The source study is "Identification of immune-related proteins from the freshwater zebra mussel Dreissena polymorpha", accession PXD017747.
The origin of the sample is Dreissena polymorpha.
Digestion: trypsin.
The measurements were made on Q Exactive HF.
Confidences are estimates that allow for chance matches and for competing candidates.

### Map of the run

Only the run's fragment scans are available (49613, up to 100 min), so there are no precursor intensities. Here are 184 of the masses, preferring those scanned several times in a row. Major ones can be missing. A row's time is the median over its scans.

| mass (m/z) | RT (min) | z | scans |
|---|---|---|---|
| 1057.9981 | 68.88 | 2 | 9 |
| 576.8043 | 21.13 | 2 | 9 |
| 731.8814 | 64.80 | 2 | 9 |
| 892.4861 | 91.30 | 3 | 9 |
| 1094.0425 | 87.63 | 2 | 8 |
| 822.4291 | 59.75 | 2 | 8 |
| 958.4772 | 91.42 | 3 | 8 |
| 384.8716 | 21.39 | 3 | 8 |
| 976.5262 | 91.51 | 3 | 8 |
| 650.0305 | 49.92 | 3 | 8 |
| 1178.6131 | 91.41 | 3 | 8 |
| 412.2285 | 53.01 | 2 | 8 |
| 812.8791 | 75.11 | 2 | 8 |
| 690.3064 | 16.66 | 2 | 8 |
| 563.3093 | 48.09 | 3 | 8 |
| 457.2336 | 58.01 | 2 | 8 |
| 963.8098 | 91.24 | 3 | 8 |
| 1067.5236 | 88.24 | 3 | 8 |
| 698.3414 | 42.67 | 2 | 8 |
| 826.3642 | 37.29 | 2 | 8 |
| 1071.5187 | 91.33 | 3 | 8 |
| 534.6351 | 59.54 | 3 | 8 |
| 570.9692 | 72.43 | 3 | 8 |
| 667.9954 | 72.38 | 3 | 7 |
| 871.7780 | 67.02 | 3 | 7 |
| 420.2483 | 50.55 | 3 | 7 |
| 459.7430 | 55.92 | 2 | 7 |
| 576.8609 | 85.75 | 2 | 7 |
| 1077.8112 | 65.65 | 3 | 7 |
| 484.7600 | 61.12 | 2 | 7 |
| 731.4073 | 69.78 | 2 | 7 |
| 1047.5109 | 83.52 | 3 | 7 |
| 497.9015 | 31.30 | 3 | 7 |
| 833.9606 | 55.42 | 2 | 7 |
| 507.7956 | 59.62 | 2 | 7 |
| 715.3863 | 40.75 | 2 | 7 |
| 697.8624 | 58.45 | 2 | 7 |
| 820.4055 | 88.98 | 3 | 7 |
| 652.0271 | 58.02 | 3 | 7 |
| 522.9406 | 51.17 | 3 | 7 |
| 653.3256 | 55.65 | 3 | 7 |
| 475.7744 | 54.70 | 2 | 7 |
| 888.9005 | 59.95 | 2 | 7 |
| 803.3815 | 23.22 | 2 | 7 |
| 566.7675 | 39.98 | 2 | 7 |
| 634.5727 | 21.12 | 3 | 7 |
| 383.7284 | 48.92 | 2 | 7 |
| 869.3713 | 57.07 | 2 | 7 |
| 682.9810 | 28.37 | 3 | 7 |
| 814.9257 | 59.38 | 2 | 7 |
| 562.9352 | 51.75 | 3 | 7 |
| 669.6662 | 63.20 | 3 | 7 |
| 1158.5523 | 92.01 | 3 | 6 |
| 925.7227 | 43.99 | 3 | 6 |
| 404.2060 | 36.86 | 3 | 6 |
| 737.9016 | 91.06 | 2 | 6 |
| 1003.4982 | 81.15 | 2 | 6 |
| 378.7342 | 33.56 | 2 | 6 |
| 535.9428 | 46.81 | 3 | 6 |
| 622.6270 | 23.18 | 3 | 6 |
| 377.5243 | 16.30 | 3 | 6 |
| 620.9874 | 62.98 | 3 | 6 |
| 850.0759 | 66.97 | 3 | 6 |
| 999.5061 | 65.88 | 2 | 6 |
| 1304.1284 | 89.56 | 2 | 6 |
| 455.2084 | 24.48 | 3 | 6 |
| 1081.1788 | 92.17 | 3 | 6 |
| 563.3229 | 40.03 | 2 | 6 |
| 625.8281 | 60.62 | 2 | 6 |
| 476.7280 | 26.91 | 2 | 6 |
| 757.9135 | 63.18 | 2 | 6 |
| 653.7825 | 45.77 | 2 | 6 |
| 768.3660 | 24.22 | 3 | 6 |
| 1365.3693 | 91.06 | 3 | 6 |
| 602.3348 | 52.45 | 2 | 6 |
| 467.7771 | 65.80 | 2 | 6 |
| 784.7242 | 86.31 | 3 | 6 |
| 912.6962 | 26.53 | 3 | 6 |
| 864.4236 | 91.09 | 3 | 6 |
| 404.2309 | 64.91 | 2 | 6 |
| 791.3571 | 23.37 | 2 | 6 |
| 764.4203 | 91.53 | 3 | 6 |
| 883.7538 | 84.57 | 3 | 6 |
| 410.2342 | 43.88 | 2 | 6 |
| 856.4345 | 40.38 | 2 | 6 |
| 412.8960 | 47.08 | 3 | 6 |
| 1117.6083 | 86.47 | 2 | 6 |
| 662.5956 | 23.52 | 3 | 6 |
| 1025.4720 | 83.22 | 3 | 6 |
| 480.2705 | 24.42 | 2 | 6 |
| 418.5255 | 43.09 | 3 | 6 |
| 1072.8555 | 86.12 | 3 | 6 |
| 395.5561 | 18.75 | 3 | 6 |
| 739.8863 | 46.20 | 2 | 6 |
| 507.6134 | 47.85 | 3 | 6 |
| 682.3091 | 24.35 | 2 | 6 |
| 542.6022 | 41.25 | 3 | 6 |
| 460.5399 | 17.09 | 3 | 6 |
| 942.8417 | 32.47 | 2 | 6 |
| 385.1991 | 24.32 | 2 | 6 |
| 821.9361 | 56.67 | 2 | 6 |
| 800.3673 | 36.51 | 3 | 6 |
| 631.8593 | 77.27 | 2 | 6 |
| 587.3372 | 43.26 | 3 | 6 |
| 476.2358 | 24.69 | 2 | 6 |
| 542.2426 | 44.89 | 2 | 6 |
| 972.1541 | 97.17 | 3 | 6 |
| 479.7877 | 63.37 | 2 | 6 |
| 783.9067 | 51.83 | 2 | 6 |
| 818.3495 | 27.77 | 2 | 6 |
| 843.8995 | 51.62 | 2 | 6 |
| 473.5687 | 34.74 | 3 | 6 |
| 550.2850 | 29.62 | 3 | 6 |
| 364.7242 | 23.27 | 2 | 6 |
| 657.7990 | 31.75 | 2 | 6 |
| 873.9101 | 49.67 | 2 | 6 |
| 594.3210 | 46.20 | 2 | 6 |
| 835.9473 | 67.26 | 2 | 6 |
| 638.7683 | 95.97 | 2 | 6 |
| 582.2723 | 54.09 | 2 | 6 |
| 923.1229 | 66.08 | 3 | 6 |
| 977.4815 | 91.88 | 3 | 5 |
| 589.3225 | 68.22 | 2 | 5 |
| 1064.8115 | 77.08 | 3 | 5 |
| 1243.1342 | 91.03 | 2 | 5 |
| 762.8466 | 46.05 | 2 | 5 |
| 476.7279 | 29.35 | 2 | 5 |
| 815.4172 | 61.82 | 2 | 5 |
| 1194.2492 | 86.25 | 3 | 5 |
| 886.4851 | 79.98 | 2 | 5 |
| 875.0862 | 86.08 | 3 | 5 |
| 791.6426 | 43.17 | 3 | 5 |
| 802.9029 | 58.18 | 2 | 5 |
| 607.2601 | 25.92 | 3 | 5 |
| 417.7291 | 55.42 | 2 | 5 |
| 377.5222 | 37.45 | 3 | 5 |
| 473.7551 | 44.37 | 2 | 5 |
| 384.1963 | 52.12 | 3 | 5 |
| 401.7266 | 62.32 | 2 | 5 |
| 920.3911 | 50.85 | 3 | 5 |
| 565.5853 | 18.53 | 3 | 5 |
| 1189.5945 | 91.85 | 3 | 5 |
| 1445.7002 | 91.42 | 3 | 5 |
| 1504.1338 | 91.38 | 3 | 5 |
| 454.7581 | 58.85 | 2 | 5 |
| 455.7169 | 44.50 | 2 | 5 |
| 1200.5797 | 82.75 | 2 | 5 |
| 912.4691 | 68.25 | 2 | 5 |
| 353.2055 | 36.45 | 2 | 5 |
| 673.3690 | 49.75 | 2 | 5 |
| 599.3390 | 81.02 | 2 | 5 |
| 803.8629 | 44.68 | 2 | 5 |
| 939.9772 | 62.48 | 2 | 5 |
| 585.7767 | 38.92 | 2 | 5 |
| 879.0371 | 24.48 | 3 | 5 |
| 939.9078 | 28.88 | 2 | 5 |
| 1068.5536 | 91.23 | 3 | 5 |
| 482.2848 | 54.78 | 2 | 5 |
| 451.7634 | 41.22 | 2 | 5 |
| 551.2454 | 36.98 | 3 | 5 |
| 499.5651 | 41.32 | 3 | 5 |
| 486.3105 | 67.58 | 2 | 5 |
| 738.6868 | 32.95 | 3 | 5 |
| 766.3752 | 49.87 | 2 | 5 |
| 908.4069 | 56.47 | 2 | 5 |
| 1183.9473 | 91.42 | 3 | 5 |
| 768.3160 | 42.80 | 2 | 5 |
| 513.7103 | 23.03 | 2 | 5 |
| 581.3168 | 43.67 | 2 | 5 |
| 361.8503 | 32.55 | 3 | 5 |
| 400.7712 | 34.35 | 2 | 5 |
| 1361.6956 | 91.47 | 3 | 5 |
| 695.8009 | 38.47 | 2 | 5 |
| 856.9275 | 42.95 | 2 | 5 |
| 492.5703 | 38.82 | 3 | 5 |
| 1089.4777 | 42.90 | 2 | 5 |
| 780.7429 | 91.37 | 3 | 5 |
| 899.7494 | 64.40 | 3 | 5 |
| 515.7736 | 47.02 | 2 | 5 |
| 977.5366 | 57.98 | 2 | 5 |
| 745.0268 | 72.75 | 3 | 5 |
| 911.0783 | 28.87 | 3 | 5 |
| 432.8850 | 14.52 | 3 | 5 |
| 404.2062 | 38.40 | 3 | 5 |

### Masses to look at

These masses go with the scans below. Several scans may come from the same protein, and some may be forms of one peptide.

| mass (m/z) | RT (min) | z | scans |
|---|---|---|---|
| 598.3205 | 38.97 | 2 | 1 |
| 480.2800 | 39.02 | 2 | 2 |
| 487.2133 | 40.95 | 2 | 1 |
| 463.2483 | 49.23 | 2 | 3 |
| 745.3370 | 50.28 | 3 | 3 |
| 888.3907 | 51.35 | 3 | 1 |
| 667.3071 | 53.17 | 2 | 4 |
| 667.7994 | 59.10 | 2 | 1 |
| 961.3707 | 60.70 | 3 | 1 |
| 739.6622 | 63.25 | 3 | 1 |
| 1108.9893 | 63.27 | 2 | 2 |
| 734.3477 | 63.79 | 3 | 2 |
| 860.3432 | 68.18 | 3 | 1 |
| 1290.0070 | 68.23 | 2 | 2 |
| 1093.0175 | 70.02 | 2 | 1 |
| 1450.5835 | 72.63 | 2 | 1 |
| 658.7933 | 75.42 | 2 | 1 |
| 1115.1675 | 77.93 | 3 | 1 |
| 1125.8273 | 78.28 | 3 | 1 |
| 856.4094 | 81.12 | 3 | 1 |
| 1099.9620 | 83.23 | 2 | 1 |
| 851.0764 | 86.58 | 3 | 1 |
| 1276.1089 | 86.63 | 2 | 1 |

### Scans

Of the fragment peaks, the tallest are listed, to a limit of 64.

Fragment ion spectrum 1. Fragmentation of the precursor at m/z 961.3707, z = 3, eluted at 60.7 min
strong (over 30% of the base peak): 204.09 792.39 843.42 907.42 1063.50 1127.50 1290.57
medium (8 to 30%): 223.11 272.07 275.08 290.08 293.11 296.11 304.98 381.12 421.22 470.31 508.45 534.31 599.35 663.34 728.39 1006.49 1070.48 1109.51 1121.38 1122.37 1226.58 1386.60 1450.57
Sequences that fit:
- LTC(cam)NC(cam)EC(cam)GGSYEC(cam)YGYDEEIM(ox)VR via the M+1 peak: very likely, 90%
Fragment matches: [(272.07, "int(C(cam)E-H2O)"), (275.08, "int(C(cam)N)"), (290.08, "int(C(cam)E)"), (293.11, "int(YE)"), (381.12, "int(C(cam)YG)"), (421.22, "y3"), (470.31, "y4-CH4SO"), (534.31, "y4"), (599.35, "y5-CH4SO"), (663.34, "y5"), (728.39, "y6-CH4SO"), (792.39, "y6"), (843.42, "y7-CH4SO"), (907.42, "y7"), (1006.49, "y8-CH4SO"), (1063.50, "y9-CH4SO"), (1070.48, "y8"), (1109.51, "y9-H2O"), (1121.38, "b10-H2O"), (1122.37, "b10-NH3"), (1127.50, "y9"), (1290.57, "y10"), (1386.60, "y11-CH4SO")]

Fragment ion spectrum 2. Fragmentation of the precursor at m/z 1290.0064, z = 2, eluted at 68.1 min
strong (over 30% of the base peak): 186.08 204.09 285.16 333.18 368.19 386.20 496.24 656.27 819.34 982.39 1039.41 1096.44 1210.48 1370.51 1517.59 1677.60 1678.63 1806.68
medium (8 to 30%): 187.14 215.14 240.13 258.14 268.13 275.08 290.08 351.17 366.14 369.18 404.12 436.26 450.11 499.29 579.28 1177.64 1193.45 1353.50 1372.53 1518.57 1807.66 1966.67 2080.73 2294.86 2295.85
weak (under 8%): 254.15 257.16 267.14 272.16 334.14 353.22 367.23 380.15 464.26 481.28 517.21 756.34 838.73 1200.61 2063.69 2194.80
Sequences that fit:
- NGITLNC(cam)EC(cam)FC(cam)NGGYYC(cam)YGEK: near certain, 99%
Fragment matches: [(187.14, "int(IT-CO)"), (215.14, "int(IT)"), (254.15, "int(GIT-H2O)"), (257.16, "a3"), (258.14, "y2-H2O"), (267.14, "b3-H2O"), (268.13, "b3-NH3"), (272.16, "int(GIT)"), (275.08, "int(NC(cam))"), (285.16, "b3"), (290.08, "int(C(cam)E)"), (333.18, "y3"), (368.19, "b4-H2O"), (369.18, "b4-NH3"), (386.20, "b4"), (404.12, "int(NC(cam)E)"), (450.11, "int(C(cam)EC(cam))"), (481.28, "b5-H2O"), (496.24, "y4"), (499.29, "b5"), (517.21, "int(LNC(cam)E)"), (656.27, "y5"), (756.34, "b7-NH3"), (819.34, "y6"), (982.39, "y7"), (1039.41, "y8"), (1096.44, "y9"), (1193.45, "y10-NH3"), (1210.48, "y10"), (1353.50, "y11-NH3"), (1370.51, "y11"), (1517.59, "y12"), (1677.60, "y13"), (1966.67, "y15"), (2063.69, "y16-NH3"), (2080.73, "y16"), (2294.86, "y18"), (2295.85, "y18 isotope")]

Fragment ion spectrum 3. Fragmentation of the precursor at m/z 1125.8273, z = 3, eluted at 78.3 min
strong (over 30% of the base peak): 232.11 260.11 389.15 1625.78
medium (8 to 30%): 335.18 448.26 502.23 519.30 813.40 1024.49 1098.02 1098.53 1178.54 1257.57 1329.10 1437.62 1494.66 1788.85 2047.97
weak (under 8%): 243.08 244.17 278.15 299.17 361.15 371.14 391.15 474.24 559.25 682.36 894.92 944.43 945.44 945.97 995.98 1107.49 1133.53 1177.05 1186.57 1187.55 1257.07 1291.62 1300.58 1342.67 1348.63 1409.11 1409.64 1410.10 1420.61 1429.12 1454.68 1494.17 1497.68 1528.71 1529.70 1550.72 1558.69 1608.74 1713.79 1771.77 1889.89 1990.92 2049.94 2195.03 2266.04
Sequences that fit:
- C(cam)VEIGC(cam)GSC(cam)SAFGTTYP(ox)GERP(ox)FEVYALGMK: likely, 75%
- something else: long shot, 25%
Fragment matches: [(232.11, "a2"), (260.11, "b2"), (278.15, "y2"), (335.18, "y3"), (361.15, "a3"), (371.14, "b3-H2O"), (389.15, "b3"), (448.26, "y4"), (474.24, "a4"), (502.23, "b4"), (519.30, "y5"), (559.25, "b5"), (682.36, "y6"), (813.40, "y14(2+)"), (894.92, "y15(2+)"), (945.44, "y16(2+)"), (995.98, "y17(2+)"), (1024.49, "y18(2+)"), (1098.02, "y19(2+)"), (1098.53, "y19(2+) isotope"), (1133.53, "y20(2+)"), (1177.05, "y21(2+)"), (1257.07, "y22(2+)"), (1257.57, "y22(2+) isotope"), (1300.58, "y23(2+)"), (1329.10, "y24(2+)"), (1409.11, "y25(2+)"), (1429.12, "b25(2+)"), (1437.62, "y26(2+)"), (1494.17, "y27(2+)"), (1494.66, "y27(2+) isotope"), (1558.69, "y28(2+)"), (1608.74, "y14-NH3"), (1625.78, "y14"), (1788.85, "y15"), (1889.89, "y16"), (1990.92, "y17"), (2047.97, "y18"), (2195.03, "y19")]

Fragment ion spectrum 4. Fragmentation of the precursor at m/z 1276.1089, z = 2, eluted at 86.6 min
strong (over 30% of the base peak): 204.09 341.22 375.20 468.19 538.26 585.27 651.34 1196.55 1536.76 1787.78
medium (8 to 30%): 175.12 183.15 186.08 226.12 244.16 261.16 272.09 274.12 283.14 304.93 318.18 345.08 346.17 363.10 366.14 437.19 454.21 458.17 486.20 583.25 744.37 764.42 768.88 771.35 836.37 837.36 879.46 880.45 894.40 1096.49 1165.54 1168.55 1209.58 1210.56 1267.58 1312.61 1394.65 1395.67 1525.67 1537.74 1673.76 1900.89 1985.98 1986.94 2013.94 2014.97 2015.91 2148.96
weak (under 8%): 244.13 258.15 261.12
Sequences that fit:
- DC(cam)SIFGRPYLGGAMFDIIYGGNK: near certain, 99%
Fragment matches: [(244.13, "y2-NH3"), (261.12, "int(PY)"), (261.16, "y2"), (318.18, "y3"), (345.08, "b3-H2O"), (363.10, "b3"), (375.20, "y4"), (458.17, "b4-H2O"), (538.26, "y5"), (651.34, "y6"), (764.42, "y7"), (836.37, "b7"), (879.46, "y8"), (894.40, "b16(2+)"), (1096.49, "b9"), (1267.58, "prec-NH3(2+)"), (1394.65, "b13"), (1525.67, "b14"), (1787.78, "b16"), (2013.94, "b18")]

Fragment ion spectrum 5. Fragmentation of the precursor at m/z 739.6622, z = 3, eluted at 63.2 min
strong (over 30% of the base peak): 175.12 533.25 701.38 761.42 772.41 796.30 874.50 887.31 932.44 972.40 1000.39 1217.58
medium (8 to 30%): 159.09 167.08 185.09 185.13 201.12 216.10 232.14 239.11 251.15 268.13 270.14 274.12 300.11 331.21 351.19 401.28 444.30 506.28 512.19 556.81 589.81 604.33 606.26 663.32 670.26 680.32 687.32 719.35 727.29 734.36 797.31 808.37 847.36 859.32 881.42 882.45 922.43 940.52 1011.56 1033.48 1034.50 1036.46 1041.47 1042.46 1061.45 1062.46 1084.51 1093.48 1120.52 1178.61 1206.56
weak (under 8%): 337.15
Sequences that fit:
- C(pyrocam)RPDGTGC(cam)LPSTC(cam)APC(cam)LVGR: likely, 75%
- something else: long shot, 25%
Fragment matches: [(167.08, "int(PS-H2O)"), (175.12, "y1"), (185.09, "int(PS)"), (216.10, "int(GTG)"), (232.14, "y2"), (274.12, "int(C(cam)L)"), (300.11, "b2"), (331.21, "y3"), (351.19, "y6(2+)"), (444.30, "y4"), (512.19, "b4"), (604.33, "y5"), (670.26, "b6"), (701.38, "y6"), (727.29, "b7"), (772.41, "y7"), (859.32, "a8"), (887.31, "b8"), (932.44, "y8"), (972.40, "a9"), (1000.39, "b9"), (1033.48, "y9"), (1120.52, "y10"), (1217.58, "y11")]

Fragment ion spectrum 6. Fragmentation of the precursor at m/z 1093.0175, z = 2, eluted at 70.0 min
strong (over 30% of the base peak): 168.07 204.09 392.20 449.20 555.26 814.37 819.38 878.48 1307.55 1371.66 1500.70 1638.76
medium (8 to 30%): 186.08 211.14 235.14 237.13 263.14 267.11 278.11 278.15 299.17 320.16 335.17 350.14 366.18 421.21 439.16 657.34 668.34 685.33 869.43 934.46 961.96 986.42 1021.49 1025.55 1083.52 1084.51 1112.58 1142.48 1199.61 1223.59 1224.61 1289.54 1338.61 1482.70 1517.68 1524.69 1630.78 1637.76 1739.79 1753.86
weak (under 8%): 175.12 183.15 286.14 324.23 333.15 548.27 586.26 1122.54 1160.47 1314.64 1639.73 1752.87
Sequences that fit:
- VYGEVHEGDSSFPLIYGGMK: near certain, 99%
Fragment matches: [(183.15, "int(PL-CO)"), (211.14, "int(PL)"), (235.14, "a2"), (237.13, "int(VH)"), (263.14, "b2"), (267.11, "int(HE)"), (278.11, "int(YGG)"), (278.15, "y2"), (286.14, "int(GEV)"), (320.16, "b3"), (324.23, "int(PLI)"), (335.17, "y3"), (350.14, "int(YGE)"), (366.18, "int(EVH)"), (392.20, "y4"), (421.21, "a4"), (439.16, "int(HEGD)"), (449.20, "b4"), (548.27, "b5"), (555.26, "y5"), (657.34, "a6"), (668.34, "y6"), (685.33, "b6"), (814.37, "b7"), (819.38, "y15(2+)"), (878.48, "y8"), (961.96, "y18(2+)"), (986.42, "b9"), (1025.55, "y9"), (1084.51, "prec-NH3(2+)"), (1112.58, "y10"), (1142.48, "b11-H2O"), (1160.47, "b11"), (1199.61, "y11"), (1289.54, "b12-H2O"), (1307.55, "b12"), (1314.64, "y12"), (1371.66, "y13"), (1482.70, "y14-H2O"), (1500.70, "y14"), (1517.68, "b14"), (1630.78, "b15"), (1637.76, "y15"), (1638.76, "y15 isotope")]

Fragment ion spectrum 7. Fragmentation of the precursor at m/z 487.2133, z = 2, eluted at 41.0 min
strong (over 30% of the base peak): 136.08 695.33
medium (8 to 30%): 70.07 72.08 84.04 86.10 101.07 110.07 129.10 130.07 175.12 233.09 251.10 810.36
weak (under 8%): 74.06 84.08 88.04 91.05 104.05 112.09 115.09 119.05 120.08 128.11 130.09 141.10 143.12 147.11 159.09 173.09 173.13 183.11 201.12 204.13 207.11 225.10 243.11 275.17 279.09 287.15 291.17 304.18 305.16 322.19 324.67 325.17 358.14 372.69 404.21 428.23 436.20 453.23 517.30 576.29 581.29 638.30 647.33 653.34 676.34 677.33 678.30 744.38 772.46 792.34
Sequences that fit:
- YDGGQMFR: near certain, 99%
Fragment matches: [(84.04, "imm Q-NH3"), (88.04, "imm D"), (101.07, "imm Q"), (104.05, "imm M"), (112.09, "imm R-NH3"), (120.08, "imm F"), (136.08, "imm Y"), (175.12, "y1"), (243.11, "int(GGQ)"), (251.10, "a2"), (279.09, "b2"), (304.18, "y2-H2O"), (305.16, "y2-NH3"), (322.19, "y2"), (436.20, "y3-NH3"), (453.23, "y3"), (581.29, "y4"), (638.30, "y5"), (678.30, "y6-NH3"), (695.33, "y6"), (792.34, "y7-H2O"), (810.36, "y7")]

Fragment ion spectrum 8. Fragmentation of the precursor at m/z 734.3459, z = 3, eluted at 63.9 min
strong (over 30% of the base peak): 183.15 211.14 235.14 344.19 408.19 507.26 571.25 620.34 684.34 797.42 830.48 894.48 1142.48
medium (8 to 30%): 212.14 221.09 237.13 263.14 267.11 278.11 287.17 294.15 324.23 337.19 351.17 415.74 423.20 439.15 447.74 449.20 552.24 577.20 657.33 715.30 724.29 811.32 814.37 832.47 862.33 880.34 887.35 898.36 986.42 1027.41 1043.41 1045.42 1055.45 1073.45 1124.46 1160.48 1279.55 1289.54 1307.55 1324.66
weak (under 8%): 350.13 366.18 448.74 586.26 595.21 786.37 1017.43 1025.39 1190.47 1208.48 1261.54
Relative to scan 6, this peptide measures about 16.00 Da heavier. Shared peaks include that scan's b2, b4, b7, b9, b11 and b12. Shifted by that mass: that scan's y2 to 294.15, y3 to 351.17, y4 to 408.19, y5 to 571.25, y6 to 684.34.
Sequences that fit:
- VYGEVHEGDSSFPLIYGGM(ox)K: near certain, 99%
Fragment matches: [(183.15, "int(PL-CO)"), (211.14, "int(PL)"), (221.09, "int(YG)"), (235.14, "a2"), (237.13, "int(VH)"), (263.14, "b2"), (267.11, "int(HE)"), (278.11, "int(YGG)"), (287.17, "y3-CH4SO"), (294.15, "y2"), (324.23, "int(PLI)"), (344.19, "y4-CH4SO"), (350.13, "int(YGE)"), (351.17, "y3"), (366.18, "int(EVH)"), (408.19, "y4"), (415.74, "y8-CH4SO(2+)"), (423.20, "int(GEVH)"), (439.15, "int(HEGD)"), (447.74, "y8(2+)"), (449.20, "b4"), (507.26, "y5-CH4SO"), (571.25, "y5"), (620.34, "y6-CH4SO"), (684.34, "y6"), (797.42, "y7"), (814.37, "b7"), (830.48, "y8-CH4SO"), (894.48, "y8"), (986.42, "b9"), (1055.45, "b10-H2O"), (1073.45, "b10"), (1142.48, "b11-H2O"), (1160.48, "b11"), (1279.55, "a12"), (1289.54, "b12-H2O"), (1307.55, "b12")]

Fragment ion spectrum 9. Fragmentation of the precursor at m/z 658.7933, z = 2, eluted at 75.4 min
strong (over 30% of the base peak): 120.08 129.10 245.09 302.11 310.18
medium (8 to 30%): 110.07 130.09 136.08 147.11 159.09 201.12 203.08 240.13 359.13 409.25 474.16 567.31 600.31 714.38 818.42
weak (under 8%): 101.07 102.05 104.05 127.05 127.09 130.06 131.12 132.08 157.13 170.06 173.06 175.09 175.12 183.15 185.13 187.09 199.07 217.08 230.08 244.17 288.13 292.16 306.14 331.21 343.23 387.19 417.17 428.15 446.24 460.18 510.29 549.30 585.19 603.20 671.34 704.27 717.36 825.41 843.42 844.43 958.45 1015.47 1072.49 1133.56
Sequences that fit:
- FN(-nh3)GGDEFGTVYK: likely, 75%
- something else: long shot, 25%
Fragment matches: [(102.05, "imm E"), (120.08, "imm F"), (129.10, "y1-H2O"), (130.09, "y1-NH3"), (136.08, "imm Y"), (147.11, "y1"), (173.06, "int(GD)"), (201.12, "int(TV)"), (230.08, "int(GGD)"), (245.09, "b2"), (288.13, "int(FGT-H2O)"), (292.16, "y2-H2O"), (302.11, "b3"), (306.14, "int(FGT)"), (310.18, "y2"), (359.13, "b4"), (409.25, "y3"), (474.16, "b5"), (510.29, "y4"), (549.30, "y5-H2O"), (567.31, "y5"), (585.19, "b6-H2O"), (603.20, "b6"), (714.38, "y6"), (825.41, "y7-H2O"), (843.42, "y7"), (958.45, "y8"), (1015.47, "y9"), (1072.49, "y10")]

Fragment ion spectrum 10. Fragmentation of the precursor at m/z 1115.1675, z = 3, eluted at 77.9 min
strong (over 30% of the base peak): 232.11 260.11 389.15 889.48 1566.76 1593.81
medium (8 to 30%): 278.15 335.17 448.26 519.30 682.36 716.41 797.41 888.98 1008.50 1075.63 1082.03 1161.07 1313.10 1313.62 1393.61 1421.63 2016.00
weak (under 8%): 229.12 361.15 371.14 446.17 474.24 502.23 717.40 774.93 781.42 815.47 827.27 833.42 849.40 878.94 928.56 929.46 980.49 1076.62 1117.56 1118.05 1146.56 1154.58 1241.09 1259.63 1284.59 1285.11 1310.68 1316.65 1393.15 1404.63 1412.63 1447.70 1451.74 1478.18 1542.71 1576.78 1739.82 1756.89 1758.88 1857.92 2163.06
Sequences that fit:
- C(cam)VEIGC(cam)GSC(cam)SAFGTTYPGERPFEVYALGMK: near certain, 99%
Fragment matches: [(229.12, "int(VE)"), (232.11, "a2"), (260.11, "b2"), (278.15, "y2"), (335.17, "y3"), (361.15, "a3"), (371.14, "b3-H2O"), (389.15, "b3"), (448.26, "y4"), (474.24, "a4"), (502.23, "b4"), (519.30, "y5"), (682.36, "y6"), (781.42, "y7"), (797.41, "y14(2+)"), (878.94, "y15(2+)"), (929.46, "y16(2+)"), (1008.50, "y18(2+)"), (1082.03, "y19(2+)"), (1117.56, "y20(2+)"), (1154.58, "y10"), (1161.07, "y21(2+)"), (1241.09, "y22(2+)"), (1284.59, "y23(2+)"), (1310.68, "y11"), (1313.10, "y24(2+)"), (1393.15, "y25(2+)"), (1412.63, "y26-H2O(2+)"), (1421.63, "y26(2+)"), (1478.18, "y27(2+)"), (1542.71, "y28(2+)"), (1576.78, "y14-NH3"), (1593.81, "y14"), (1739.82, "y15-NH3"), (1756.89, "y15"), (1857.92, "y16"), (2016.00, "y18"), (2163.06, "y19")]

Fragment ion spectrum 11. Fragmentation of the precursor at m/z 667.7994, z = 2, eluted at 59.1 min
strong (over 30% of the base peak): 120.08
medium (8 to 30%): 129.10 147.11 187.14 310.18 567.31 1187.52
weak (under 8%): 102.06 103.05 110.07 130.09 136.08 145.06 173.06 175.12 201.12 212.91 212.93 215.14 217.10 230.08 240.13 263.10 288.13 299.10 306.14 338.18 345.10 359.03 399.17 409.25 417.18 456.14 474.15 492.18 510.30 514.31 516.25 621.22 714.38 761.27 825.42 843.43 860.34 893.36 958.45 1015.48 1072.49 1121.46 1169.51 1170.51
Sequences that fit:
- FN(deam)GGDEFGTVYK: near certain, 99%
Fragment matches: [(102.06, "imm E"), (120.08, "imm F"), (129.10, "y1-H2O"), (130.09, "y1-NH3"), (136.08, "imm Y"), (145.06, "int(N(deam)G-CO)"), (147.11, "y1"), (173.06, "int(N(deam)G)"), (201.12, "int(TV)"), (230.08, "int(N(deam)GG)"), (263.10, "b2"), (288.13, "int(FGT-H2O)"), (306.14, "int(FGT)"), (310.18, "y2"), (345.10, "int(N(deam)GGD)"), (409.25, "y3"), (492.18, "b5"), (510.30, "y4"), (567.31, "y5"), (621.22, "b6"), (714.38, "y6"), (825.42, "y7-H2O"), (843.43, "y7"), (958.45, "y8"), (1015.48, "y9"), (1072.49, "y10"), (1169.51, "y11-H2O"), (1170.51, "y11-NH3"), (1187.52, "y11")]

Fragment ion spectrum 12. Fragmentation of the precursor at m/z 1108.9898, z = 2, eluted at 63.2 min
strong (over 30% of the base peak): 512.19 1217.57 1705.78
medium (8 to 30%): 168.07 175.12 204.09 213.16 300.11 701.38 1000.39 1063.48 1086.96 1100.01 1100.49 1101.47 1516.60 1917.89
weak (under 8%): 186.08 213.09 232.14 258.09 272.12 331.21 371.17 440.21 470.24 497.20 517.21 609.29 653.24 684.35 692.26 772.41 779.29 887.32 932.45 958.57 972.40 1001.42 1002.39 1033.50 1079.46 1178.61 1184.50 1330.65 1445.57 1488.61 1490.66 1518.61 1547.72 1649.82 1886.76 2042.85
Sequences that fit:
- C(pyrocam)RPDGTGC(cam)LPSTC(cam)APC(cam)LVGR: likely, 75%
- something else: long shot, 25%
Fragment matches: [(175.12, "y1"), (213.09, "int(PD)"), (232.14, "y2"), (258.09, "int(PC(cam))"), (272.12, "a2"), (300.11, "b2"), (331.21, "y3"), (371.17, "int(C(cam)LP)"), (470.24, "int(PC(cam)LV)"), (512.19, "b4"), (517.21, "int(PSTC(cam)A)"), (609.29, "y11(2+)"), (653.24, "b6-NH3"), (684.35, "y6-NH3"), (701.38, "y6"), (772.41, "y7"), (887.32, "b8"), (932.45, "y8"), (972.40, "a9"), (1000.39, "b9"), (1033.50, "y9"), (1100.49, "prec-NH3(2+)"), (1184.50, "b11"), (1217.57, "y11"), (1330.65, "y12"), (1445.57, "b13"), (1488.61, "a14"), (1516.60, "b14"), (1547.72, "y14"), (1705.78, "y16"), (1886.76, "b17"), (1917.89, "y18"), (2042.85, "b19")]

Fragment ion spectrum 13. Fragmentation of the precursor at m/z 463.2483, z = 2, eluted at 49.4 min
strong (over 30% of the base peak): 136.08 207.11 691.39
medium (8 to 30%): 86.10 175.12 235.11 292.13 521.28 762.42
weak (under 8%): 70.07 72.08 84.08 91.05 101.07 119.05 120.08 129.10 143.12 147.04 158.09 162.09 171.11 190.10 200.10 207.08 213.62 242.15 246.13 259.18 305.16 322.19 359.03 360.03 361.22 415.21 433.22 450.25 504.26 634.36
Sequences that fit:
- YAGLAQFR: near certain, 99%
Fragment matches: [(86.10, "imm L/I"), (101.07, "imm Q"), (120.08, "imm F"), (136.08, "imm Y"), (143.12, "int(GL-CO)"), (158.09, "y1-NH3"), (171.11, "int(GL)"), (175.12, "y1"), (200.10, "int(AQ)"), (207.11, "a2"), (235.11, "b2"), (242.15, "int(AGL)"), (292.13, "b3"), (305.16, "y2-NH3"), (322.19, "y2"), (433.22, "y3-NH3"), (450.25, "y3"), (504.26, "y4-NH3"), (521.28, "y4"), (634.36, "y5"), (691.39, "y6"), (762.42, "y7")]

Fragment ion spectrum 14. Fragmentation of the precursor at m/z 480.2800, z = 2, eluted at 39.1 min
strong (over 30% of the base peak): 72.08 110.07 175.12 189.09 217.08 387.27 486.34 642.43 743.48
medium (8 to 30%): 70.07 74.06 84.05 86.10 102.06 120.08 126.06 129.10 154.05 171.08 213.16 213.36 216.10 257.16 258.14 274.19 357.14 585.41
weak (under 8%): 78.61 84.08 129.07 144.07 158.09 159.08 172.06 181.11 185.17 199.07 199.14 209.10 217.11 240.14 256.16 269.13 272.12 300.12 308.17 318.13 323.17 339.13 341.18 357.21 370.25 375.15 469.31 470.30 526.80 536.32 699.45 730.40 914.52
Sequences that fit:
- SETGVVIVR: near certain, 99%
Fragment matches: [(72.08, "imm V"), (74.06, "imm T"), (84.05, "imm E-H2O"), (86.10, "imm L/I"), (102.06, "imm E"), (158.09, "y1-NH3"), (159.08, "int(TG)"), (175.12, "y1"), (185.17, "int(VI-CO)"), (189.09, "a2"), (199.07, "b2-H2O"), (199.14, "int(VV)"), (213.16, "int(VI)"), (217.08, "b2"), (240.14, "int(TGV-H2O)"), (256.16, "int(GVV)"), (257.16, "y2-NH3"), (258.14, "int(TGV)"), (274.19, "y2"), (300.12, "b3-H2O"), (318.13, "b3"), (357.14, "b4-H2O"), (357.21, "int(TGVV)"), (370.25, "y3-NH3"), (375.15, "b4"), (387.27, "y3"), (469.31, "y4-NH3"), (486.34, "y4"), (585.41, "y5"), (642.43, "y6"), (743.48, "y7")]

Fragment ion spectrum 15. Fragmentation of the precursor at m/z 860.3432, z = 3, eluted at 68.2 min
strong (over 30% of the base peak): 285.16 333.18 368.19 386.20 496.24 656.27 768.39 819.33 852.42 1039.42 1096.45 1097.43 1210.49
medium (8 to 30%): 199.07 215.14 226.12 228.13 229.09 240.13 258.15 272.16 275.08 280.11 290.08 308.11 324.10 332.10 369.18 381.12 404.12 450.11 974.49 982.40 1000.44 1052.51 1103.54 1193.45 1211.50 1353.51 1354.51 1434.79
The same neutral mass as scan 2, at another charge and at about the same time. Recurring here: scan 2's y3, y4, y5, y6, y7, y8, y9 and y10.
Sequences that fit:
- NGITLNC(cam)EC(cam)FC(cam)NGGYYC(cam)YGEK: near certain, 99%
Fragment matches: [(215.14, "int(IT)"), (228.13, "int(LN)"), (229.09, "int(NGG)"), (258.15, "y2-H2O"), (272.16, "int(GIT)"), (275.08, "int(NC(cam))"), (280.11, "int(C(cam)F-CO)"), (285.16, "b3"), (290.08, "int(C(cam)E)"), (308.11, "int(C(cam)F)"), (324.10, "int(YC(cam))"), (332.10, "int(C(cam)NG)"), (333.18, "y3"), (368.19, "b4-H2O"), (369.18, "b4-NH3"), (381.12, "int(C(cam)YG)"), (386.20, "b4"), (404.12, "int(NC(cam)E)"), (450.11, "int(C(cam)EC(cam))"), (496.24, "y4"), (656.27, "y5"), (819.33, "y6"), (982.40, "y7"), (1039.42, "y8"), (1096.45, "y9"), (1193.45, "y10-NH3"), (1210.49, "y10"), (1353.51, "y11-NH3"), (1354.51, "y11-NH3 isotope")]

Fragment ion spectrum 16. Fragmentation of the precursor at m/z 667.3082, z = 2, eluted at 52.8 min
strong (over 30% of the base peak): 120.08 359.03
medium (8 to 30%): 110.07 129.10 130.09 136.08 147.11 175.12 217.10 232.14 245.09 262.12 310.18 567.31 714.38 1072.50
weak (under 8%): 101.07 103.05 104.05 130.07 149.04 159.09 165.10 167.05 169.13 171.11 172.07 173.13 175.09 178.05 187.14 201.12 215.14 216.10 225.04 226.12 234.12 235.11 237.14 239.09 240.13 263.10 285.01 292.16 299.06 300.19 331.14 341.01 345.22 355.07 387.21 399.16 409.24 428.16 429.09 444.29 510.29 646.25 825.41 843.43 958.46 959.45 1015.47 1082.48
Compared with scan 11, this peptide measures about 0.98 Da lighter. Recurring here: that scan's y3, y4, y5, y6, y7, y8, y9 and y10. Moved by the same mass: scan 11's b2 to 262.12.
Sequences that fit:
- FNGGDEFGTVYK: near certain, 99%
Fragment matches: [(120.08, "imm F"), (129.10, "y1-H2O"), (130.09, "y1-NH3"), (136.08, "imm Y"), (147.11, "y1"), (172.07, "int(NG)"), (173.13, "int(TV-CO)"), (201.12, "int(TV)"), (234.12, "a2"), (245.09, "b2-NH3"), (262.12, "b2"), (292.16, "y2-H2O"), (310.18, "y2"), (409.24, "y3"), (510.29, "y4"), (567.31, "y5"), (714.38, "y6"), (825.41, "y7-H2O"), (843.43, "y7"), (958.46, "y8"), (1015.47, "y9"), (1072.50, "y10")]

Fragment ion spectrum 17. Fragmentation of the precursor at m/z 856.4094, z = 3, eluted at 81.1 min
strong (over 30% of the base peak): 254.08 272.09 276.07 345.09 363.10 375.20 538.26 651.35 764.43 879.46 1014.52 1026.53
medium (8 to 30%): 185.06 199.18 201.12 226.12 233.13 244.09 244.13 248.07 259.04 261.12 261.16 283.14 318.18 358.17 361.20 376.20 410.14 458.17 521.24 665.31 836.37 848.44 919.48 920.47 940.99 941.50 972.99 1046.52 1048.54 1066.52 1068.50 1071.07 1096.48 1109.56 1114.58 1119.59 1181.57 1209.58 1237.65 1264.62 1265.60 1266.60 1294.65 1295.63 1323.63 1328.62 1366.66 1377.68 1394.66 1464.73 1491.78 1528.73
Compared with scan 4, the neutral mass is about 16.00 Da heavier. Shared peaks include that scan's b13, y2, y3, y4, y5, y6, y7 and y8.
Sequences that fit:
- DC(cam)SIFGRPYLGGAM(ox)FDIIYGGNK: near certain, 99%
Fragment matches: [(201.12, "int(SI)"), (244.13, "y2-NH3"), (248.07, "a2"), (261.12, "y5-NH3(2+)"), (261.16, "y2"), (276.07, "b2"), (318.18, "y3"), (345.09, "b3-H2O"), (358.17, "y4-NH3"), (361.20, "int(FGR)"), (363.10, "b3"), (375.20, "y4"), (410.14, "int(M(ox)FD)"), (458.17, "b4-H2O"), (521.24, "y5-NH3"), (538.26, "y5"), (651.35, "y6"), (764.43, "y7"), (836.37, "b7"), (879.46, "y8"), (940.99, "y18-CH4SO(2+)"), (941.50, "y18-CH4SO(2+) isotope"), (972.99, "y18(2+)"), (1014.52, "y19-CH4SO(2+)"), (1026.53, "y9"), (1046.52, "y19(2+)"), (1068.50, "a9"), (1096.48, "b9"), (1109.56, "y10-CH4SO"), (1209.58, "b10"), (1266.60, "b11"), (1294.65, "y13-CH4SO"), (1295.63, "a12"), (1323.63, "b12"), (1366.66, "a13"), (1394.66, "b13")]

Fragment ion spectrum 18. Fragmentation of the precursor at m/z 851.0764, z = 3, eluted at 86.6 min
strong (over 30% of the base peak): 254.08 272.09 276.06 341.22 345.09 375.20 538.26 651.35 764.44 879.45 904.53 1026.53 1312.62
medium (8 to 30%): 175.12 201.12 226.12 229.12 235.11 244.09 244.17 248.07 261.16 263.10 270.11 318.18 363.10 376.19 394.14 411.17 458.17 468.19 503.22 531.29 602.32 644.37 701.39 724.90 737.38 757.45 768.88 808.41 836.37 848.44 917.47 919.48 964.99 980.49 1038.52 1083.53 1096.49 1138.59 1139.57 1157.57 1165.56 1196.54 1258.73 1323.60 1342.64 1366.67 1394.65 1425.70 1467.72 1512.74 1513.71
The same neutral mass as scan 4, in a different charge state and at about the same time. The peaks in common include that scan's b13, y2, y3, y4, y5, y6, y7 and y8.
Sequences that fit:
- DC(cam)SIFGRPYLGGAMFDIIYGGNK: near certain, 99%
Fragment matches: [(201.12, "int(SI)"), (229.12, "int(DI)"), (235.11, "int(FD-CO)"), (248.07, "a2"), (261.16, "y2"), (263.10, "int(FD)"), (276.06, "b2"), (318.18, "y3"), (345.09, "b3-H2O"), (363.10, "b3"), (375.20, "y4"), (394.14, "int(MFD)"), (458.17, "b4-H2O"), (538.26, "y5"), (651.35, "y6"), (764.44, "y7"), (836.37, "b7"), (879.45, "y8"), (964.99, "y18(2+)"), (1026.53, "y9"), (1038.52, "y19(2+)"), (1096.49, "b9"), (1138.59, "y21(2+)"), (1139.57, "y10-H2O"), (1157.57, "y10"), (1323.60, "b12"), (1342.64, "y13"), (1366.67, "a13"), (1394.65, "b13")]

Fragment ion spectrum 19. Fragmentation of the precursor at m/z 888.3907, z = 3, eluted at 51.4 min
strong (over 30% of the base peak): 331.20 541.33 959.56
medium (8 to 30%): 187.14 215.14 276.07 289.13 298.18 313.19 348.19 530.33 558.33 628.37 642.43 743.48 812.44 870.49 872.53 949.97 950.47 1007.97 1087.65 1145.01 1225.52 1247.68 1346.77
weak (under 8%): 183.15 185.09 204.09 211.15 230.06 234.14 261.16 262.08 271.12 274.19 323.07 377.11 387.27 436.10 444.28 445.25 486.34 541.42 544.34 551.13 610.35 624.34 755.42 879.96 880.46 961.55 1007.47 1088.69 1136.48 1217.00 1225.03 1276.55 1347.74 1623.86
Relative to scan 14, this peptide measures about 1703.60 Da heavier. Shared peaks include scan 14's y2, y3, y4, y6 and y7.
Sequences that fit:
- ITC(cam)DC(cam)DC(cam)DGGYVC(cam)KSETGVVIVR: near certain, 99%
Fragment matches: [(187.14, "a2"), (215.14, "b2"), (274.19, "y2"), (377.11, "int(TC(cam)D)"), (387.27, "y3"), (436.10, "int(C(cam)DC(cam))"), (486.34, "y4"), (551.13, "int(C(cam)DC(cam)D)"), (624.34, "y11(2+)"), (642.43, "y6"), (743.48, "y7"), (755.42, "y13(2+)"), (812.44, "y15(2+)"), (872.53, "y8"), (949.97, "y17(2+)"), (950.47, "y17(2+) isotope"), (959.56, "y9"), (1007.47, "y18(2+)"), (1087.65, "y10"), (1136.48, "y20-NH3(2+)"), (1145.01, "y20(2+)"), (1225.03, "y21(2+)"), (1225.52, "y21(2+) isotope"), (1247.68, "y11"), (1346.77, "y12"), (1623.86, "y15")]

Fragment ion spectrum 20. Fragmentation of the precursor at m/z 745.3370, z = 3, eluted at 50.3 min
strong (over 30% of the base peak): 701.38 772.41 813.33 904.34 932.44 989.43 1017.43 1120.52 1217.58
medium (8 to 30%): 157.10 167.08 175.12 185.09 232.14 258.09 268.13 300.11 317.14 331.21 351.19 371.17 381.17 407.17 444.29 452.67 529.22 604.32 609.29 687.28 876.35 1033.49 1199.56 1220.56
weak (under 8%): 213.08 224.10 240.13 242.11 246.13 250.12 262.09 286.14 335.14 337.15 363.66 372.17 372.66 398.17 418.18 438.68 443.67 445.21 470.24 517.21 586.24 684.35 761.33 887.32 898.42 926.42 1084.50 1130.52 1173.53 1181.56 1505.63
Sequences that fit:
- C(cam)RPDGTGC(cam)LPSTC(cam)APC(cam)LVGR: near certain, 99%
Fragment matches: [(157.10, "int(VG)"), (167.08, "int(PS-H2O)"), (175.12, "y1"), (185.09, "int(PS)"), (232.14, "y2"), (258.09, "int(PC(cam))"), (262.09, "int(TC(cam))"), (268.13, "int(PST-H2O)"), (286.14, "int(PST)"), (300.11, "b2-NH3"), (317.14, "b2"), (331.21, "y3"), (335.14, "b6-H2O(2+)"), (351.19, "y6(2+)"), (363.66, "b7-H2O(2+)"), (371.17, "int(C(cam)LP)"), (372.66, "b7(2+)"), (443.67, "b8-H2O(2+)"), (444.29, "y4"), (452.67, "b8(2+)"), (470.24, "int(PC(cam)LV)"), (517.21, "int(PSTC(cam)A)"), (529.22, "b4"), (586.24, "b5"), (604.32, "y5"), (609.29, "y11(2+)"), (684.35, "y6-NH3"), (687.28, "b6"), (701.38, "y6"), (772.41, "y7"), (876.35, "a8"), (904.34, "b8"), (932.44, "y8"), (989.43, "a9"), (1017.43, "b9"), (1033.49, "y9"), (1120.52, "y10"), (1199.56, "y11-H2O"), (1217.58, "y11")]

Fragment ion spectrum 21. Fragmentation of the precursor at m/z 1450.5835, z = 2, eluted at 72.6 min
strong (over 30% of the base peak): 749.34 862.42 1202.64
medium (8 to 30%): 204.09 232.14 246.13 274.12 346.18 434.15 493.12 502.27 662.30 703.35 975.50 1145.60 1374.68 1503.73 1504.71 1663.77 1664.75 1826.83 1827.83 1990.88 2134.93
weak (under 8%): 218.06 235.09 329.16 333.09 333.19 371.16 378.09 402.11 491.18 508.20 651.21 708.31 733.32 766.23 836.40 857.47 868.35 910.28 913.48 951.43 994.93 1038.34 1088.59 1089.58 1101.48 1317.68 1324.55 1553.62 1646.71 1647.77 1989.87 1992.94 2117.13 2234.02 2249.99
Sequences that fit:
- C(cam)LC(cam)GC(cam)DGSYYC(cam)EGDGGLLISC(cam)GVNGR via the M+1 peak: near certain, 99%
Fragment matches: [(218.06, "int(C(cam)G)"), (232.14, "y2"), (246.13, "a2"), (274.12, "b2"), (329.16, "y3-NH3"), (333.09, "int(GC(cam)D)"), (346.18, "y3"), (378.09, "int(C(cam)GC(cam))"), (434.15, "b3"), (491.18, "b4"), (493.12, "int(C(cam)GC(cam)D)"), (502.27, "y5"), (651.21, "b5"), (662.30, "y6"), (749.34, "y7"), (766.23, "b6"), (862.42, "y8"), (910.28, "b8"), (975.50, "y9"), (1088.59, "y10"), (1145.60, "y11"), (1202.64, "y12"), (1317.68, "y13"), (1374.68, "y14"), (1503.73, "y15"), (1646.71, "y16-NH3"), (1663.77, "y16"), (1826.83, "y17"), (1827.83, "y17 isotope"), (1989.87, "y18"), (1990.88, "y18 isotope")]

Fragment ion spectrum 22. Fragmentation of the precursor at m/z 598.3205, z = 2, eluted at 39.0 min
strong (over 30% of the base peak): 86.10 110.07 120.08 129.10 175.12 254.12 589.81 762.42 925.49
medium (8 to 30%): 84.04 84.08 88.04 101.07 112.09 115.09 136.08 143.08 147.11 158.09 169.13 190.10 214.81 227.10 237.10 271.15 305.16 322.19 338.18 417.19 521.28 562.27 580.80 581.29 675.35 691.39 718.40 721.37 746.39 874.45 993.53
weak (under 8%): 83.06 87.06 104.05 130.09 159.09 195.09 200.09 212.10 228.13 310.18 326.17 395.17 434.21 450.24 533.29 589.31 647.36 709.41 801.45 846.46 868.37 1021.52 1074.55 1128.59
Relative to scan 13, the neutral mass is about 270.14 Da heavier. Shared peaks include that scan's y1, y2, y3, y4, y6 and y7. Moved by the same mass: that scan's b3 to 562.27 (b5 here).
Sequences that fit:
- NRYAGLAQFR: near certain, 99%
Fragment matches: [(84.04, "imm Q-NH3"), (86.10, "imm L/I"), (87.06, "a1"), (101.07, "imm Q"), (112.09, "imm R-NH3"), (120.08, "imm F"), (136.08, "imm Y"), (158.09, "y1-NH3"), (175.12, "y1"), (254.12, "b2-NH3"), (271.15, "b2"), (305.16, "y2-NH3"), (322.19, "y2"), (338.18, "b6(2+)"), (417.19, "b3-NH3"), (434.21, "b3"), (450.24, "y3"), (521.28, "y4"), (562.27, "b5"), (589.31, "prec-H2O(2+)"), (589.81, "prec-NH3(2+)"), (647.36, "a6"), (675.35, "b6"), (691.39, "y6"), (718.40, "a7"), (746.39, "b7"), (762.42, "y7"), (846.46, "a8"), (874.45, "b8"), (925.49, "y8"), (993.53, "a9"), (1021.52, "b9")]

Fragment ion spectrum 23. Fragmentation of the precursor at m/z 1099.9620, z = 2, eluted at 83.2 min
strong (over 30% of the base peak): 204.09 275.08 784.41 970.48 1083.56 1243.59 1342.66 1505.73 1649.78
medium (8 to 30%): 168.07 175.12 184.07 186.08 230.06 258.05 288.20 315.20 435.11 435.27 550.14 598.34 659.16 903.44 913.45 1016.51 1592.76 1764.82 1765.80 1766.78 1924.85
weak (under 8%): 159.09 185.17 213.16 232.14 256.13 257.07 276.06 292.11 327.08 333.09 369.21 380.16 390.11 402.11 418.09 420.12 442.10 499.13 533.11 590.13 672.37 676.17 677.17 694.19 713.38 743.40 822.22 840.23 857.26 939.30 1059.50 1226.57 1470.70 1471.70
Sequences that fit:
- C(cam)NC(cam)DGSYVC(cam)IGEWYFIR: near certain, 99%
Fragment matches: [(159.09, "imm W"), (175.12, "y1"), (257.07, "b2-H2O"), (258.05, "b2-NH3"), (275.08, "b2"), (288.20, "y2"), (333.09, "int(C(cam)DG)"), (390.11, "int(NC(cam)D)"), (418.09, "b3-NH3"), (420.12, "int(C(cam)DGS)"), (435.11, "b3"), (435.27, "y3"), (533.11, "b4-NH3"), (550.14, "b4"), (590.13, "b5-NH3"), (598.34, "y4"), (677.17, "b6-NH3"), (694.19, "b6"), (784.41, "y5"), (840.23, "b7-NH3"), (857.26, "b7"), (913.45, "y6"), (939.30, "b8-NH3"), (970.48, "y7"), (1083.56, "y8"), (1226.57, "y9-NH3"), (1243.59, "y9"), (1342.66, "y10"), (1505.73, "y11"), (1592.76, "y12"), (1649.78, "y13"), (1764.82, "y14"), (1924.85, "y15")]

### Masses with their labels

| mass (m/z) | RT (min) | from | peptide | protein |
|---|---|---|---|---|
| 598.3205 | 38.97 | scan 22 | NRYAGLAQFR | Uncharacterized protein (A0A9D4RH80) |
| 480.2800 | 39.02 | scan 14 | SETGVVIVR | Uncharacterized protein (A0A9D4RH80) |
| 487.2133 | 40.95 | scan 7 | YDGGQMFR | Uncharacterized protein (A0A9D4RH80) |
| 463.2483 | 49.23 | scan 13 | YAGLAQFR | Uncharacterized protein (A0A9D4RH80) |
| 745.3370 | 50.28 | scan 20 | C(cam)RPDGTGC(cam)LPSTC(cam)APC(cam)LVGR | Uncharacterized protein (A0A9D4RH80) |
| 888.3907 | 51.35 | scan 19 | ITC(cam)DC(cam)DC(cam)DGGYVC(cam)KSETGVVIVR | Uncharacterized protein (A0A9D4RH80) |
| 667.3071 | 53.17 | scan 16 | FNGGDEFGTVYK | Uncharacterized protein (A0A9D4RH80) |
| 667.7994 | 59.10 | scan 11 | FN(deam)GGDEFGTVYK | Uncharacterized protein (A0A9D4RH80) |
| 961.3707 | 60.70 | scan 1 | LTC(cam)NC(cam)EC(cam)GGSYEC(cam)YGYDEEIM(ox)VR via the M+1 peak | Uncharacterized protein (A0A9D4RH80) |
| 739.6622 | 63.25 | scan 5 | C(pyrocam)RPDGTGC(cam)LPSTC(cam)APC(cam)LVGR (uncertain) | Uncharacterized protein (A0A9D4RH80), if the peptide is right |
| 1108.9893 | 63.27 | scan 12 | C(pyrocam)RPDGTGC(cam)LPSTC(cam)APC(cam)LVGR (uncertain) | Uncharacterized protein (A0A9D4RH80), if the peptide is right |
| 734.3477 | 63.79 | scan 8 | VYGEVHEGDSSFPLIYGGM(ox)K | Uncharacterized protein (A0A9D4RH80) |
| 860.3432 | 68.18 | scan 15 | NGITLNC(cam)EC(cam)FC(cam)NGGYYC(cam)YGEK | Uncharacterized protein (A0A9D4RH80) |
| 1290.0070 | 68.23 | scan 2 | NGITLNC(cam)EC(cam)FC(cam)NGGYYC(cam)YGEK | Uncharacterized protein (A0A9D4RH80) |
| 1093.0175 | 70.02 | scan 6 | VYGEVHEGDSSFPLIYGGMK | Uncharacterized protein (A0A9D4RH80) |
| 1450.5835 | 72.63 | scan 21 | C(cam)LC(cam)GC(cam)DGSYYC(cam)EGDGGLLISC(cam)GVNGR via the M+1 peak | Uncharacterized protein (A0A9D4RH80) |
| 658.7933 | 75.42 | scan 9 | FN(-nh3)GGDEFGTVYK (uncertain) | Uncharacterized protein (A0A9D4RH80), if the peptide is right |
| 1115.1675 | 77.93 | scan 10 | C(cam)VEIGC(cam)GSC(cam)SAFGTTYPGERPFEVYALGMK | Uncharacterized protein (A0A9D4RH80) |
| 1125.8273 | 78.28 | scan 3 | C(cam)VEIGC(cam)GSC(cam)SAFGTTYP(ox)GERP(ox)FEVYALGMK (uncertain) | Uncharacterized protein (A0A9D4RH80), if the peptide is right |
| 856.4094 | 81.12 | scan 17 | DC(cam)SIFGRPYLGGAM(ox)FDIIYGGNK | Uncharacterized protein (A0A9D4RH80) |
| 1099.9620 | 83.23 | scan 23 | C(cam)NC(cam)DGSYVC(cam)IGEWYFIR | Uncharacterized protein (A0A9D4RH80) |
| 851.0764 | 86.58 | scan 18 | DC(cam)SIFGRPYLGGAMFDIIYGGNK | Uncharacterized protein (A0A9D4RH80) |
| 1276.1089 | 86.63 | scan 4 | DC(cam)SIFGRPYLGGAMFDIIYGGNK | Uncharacterized protein (A0A9D4RH80) |

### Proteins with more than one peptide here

- Scans 1, 2, 4, 6, 7, 8, 10, 11, 13, 14, 15, 16, 17, 18, 19, 20, 21, 22 and 23: 14 peptides of Uncharacterized protein (DPMN_031324, A0A9D4RH80). These scans cover residues 7-23, 63-83, 159-170, 176-284, 330-349, 446-491 and 515-522 of its 3067 residues. Scans 3, 5, 9 and 12 may belong here too.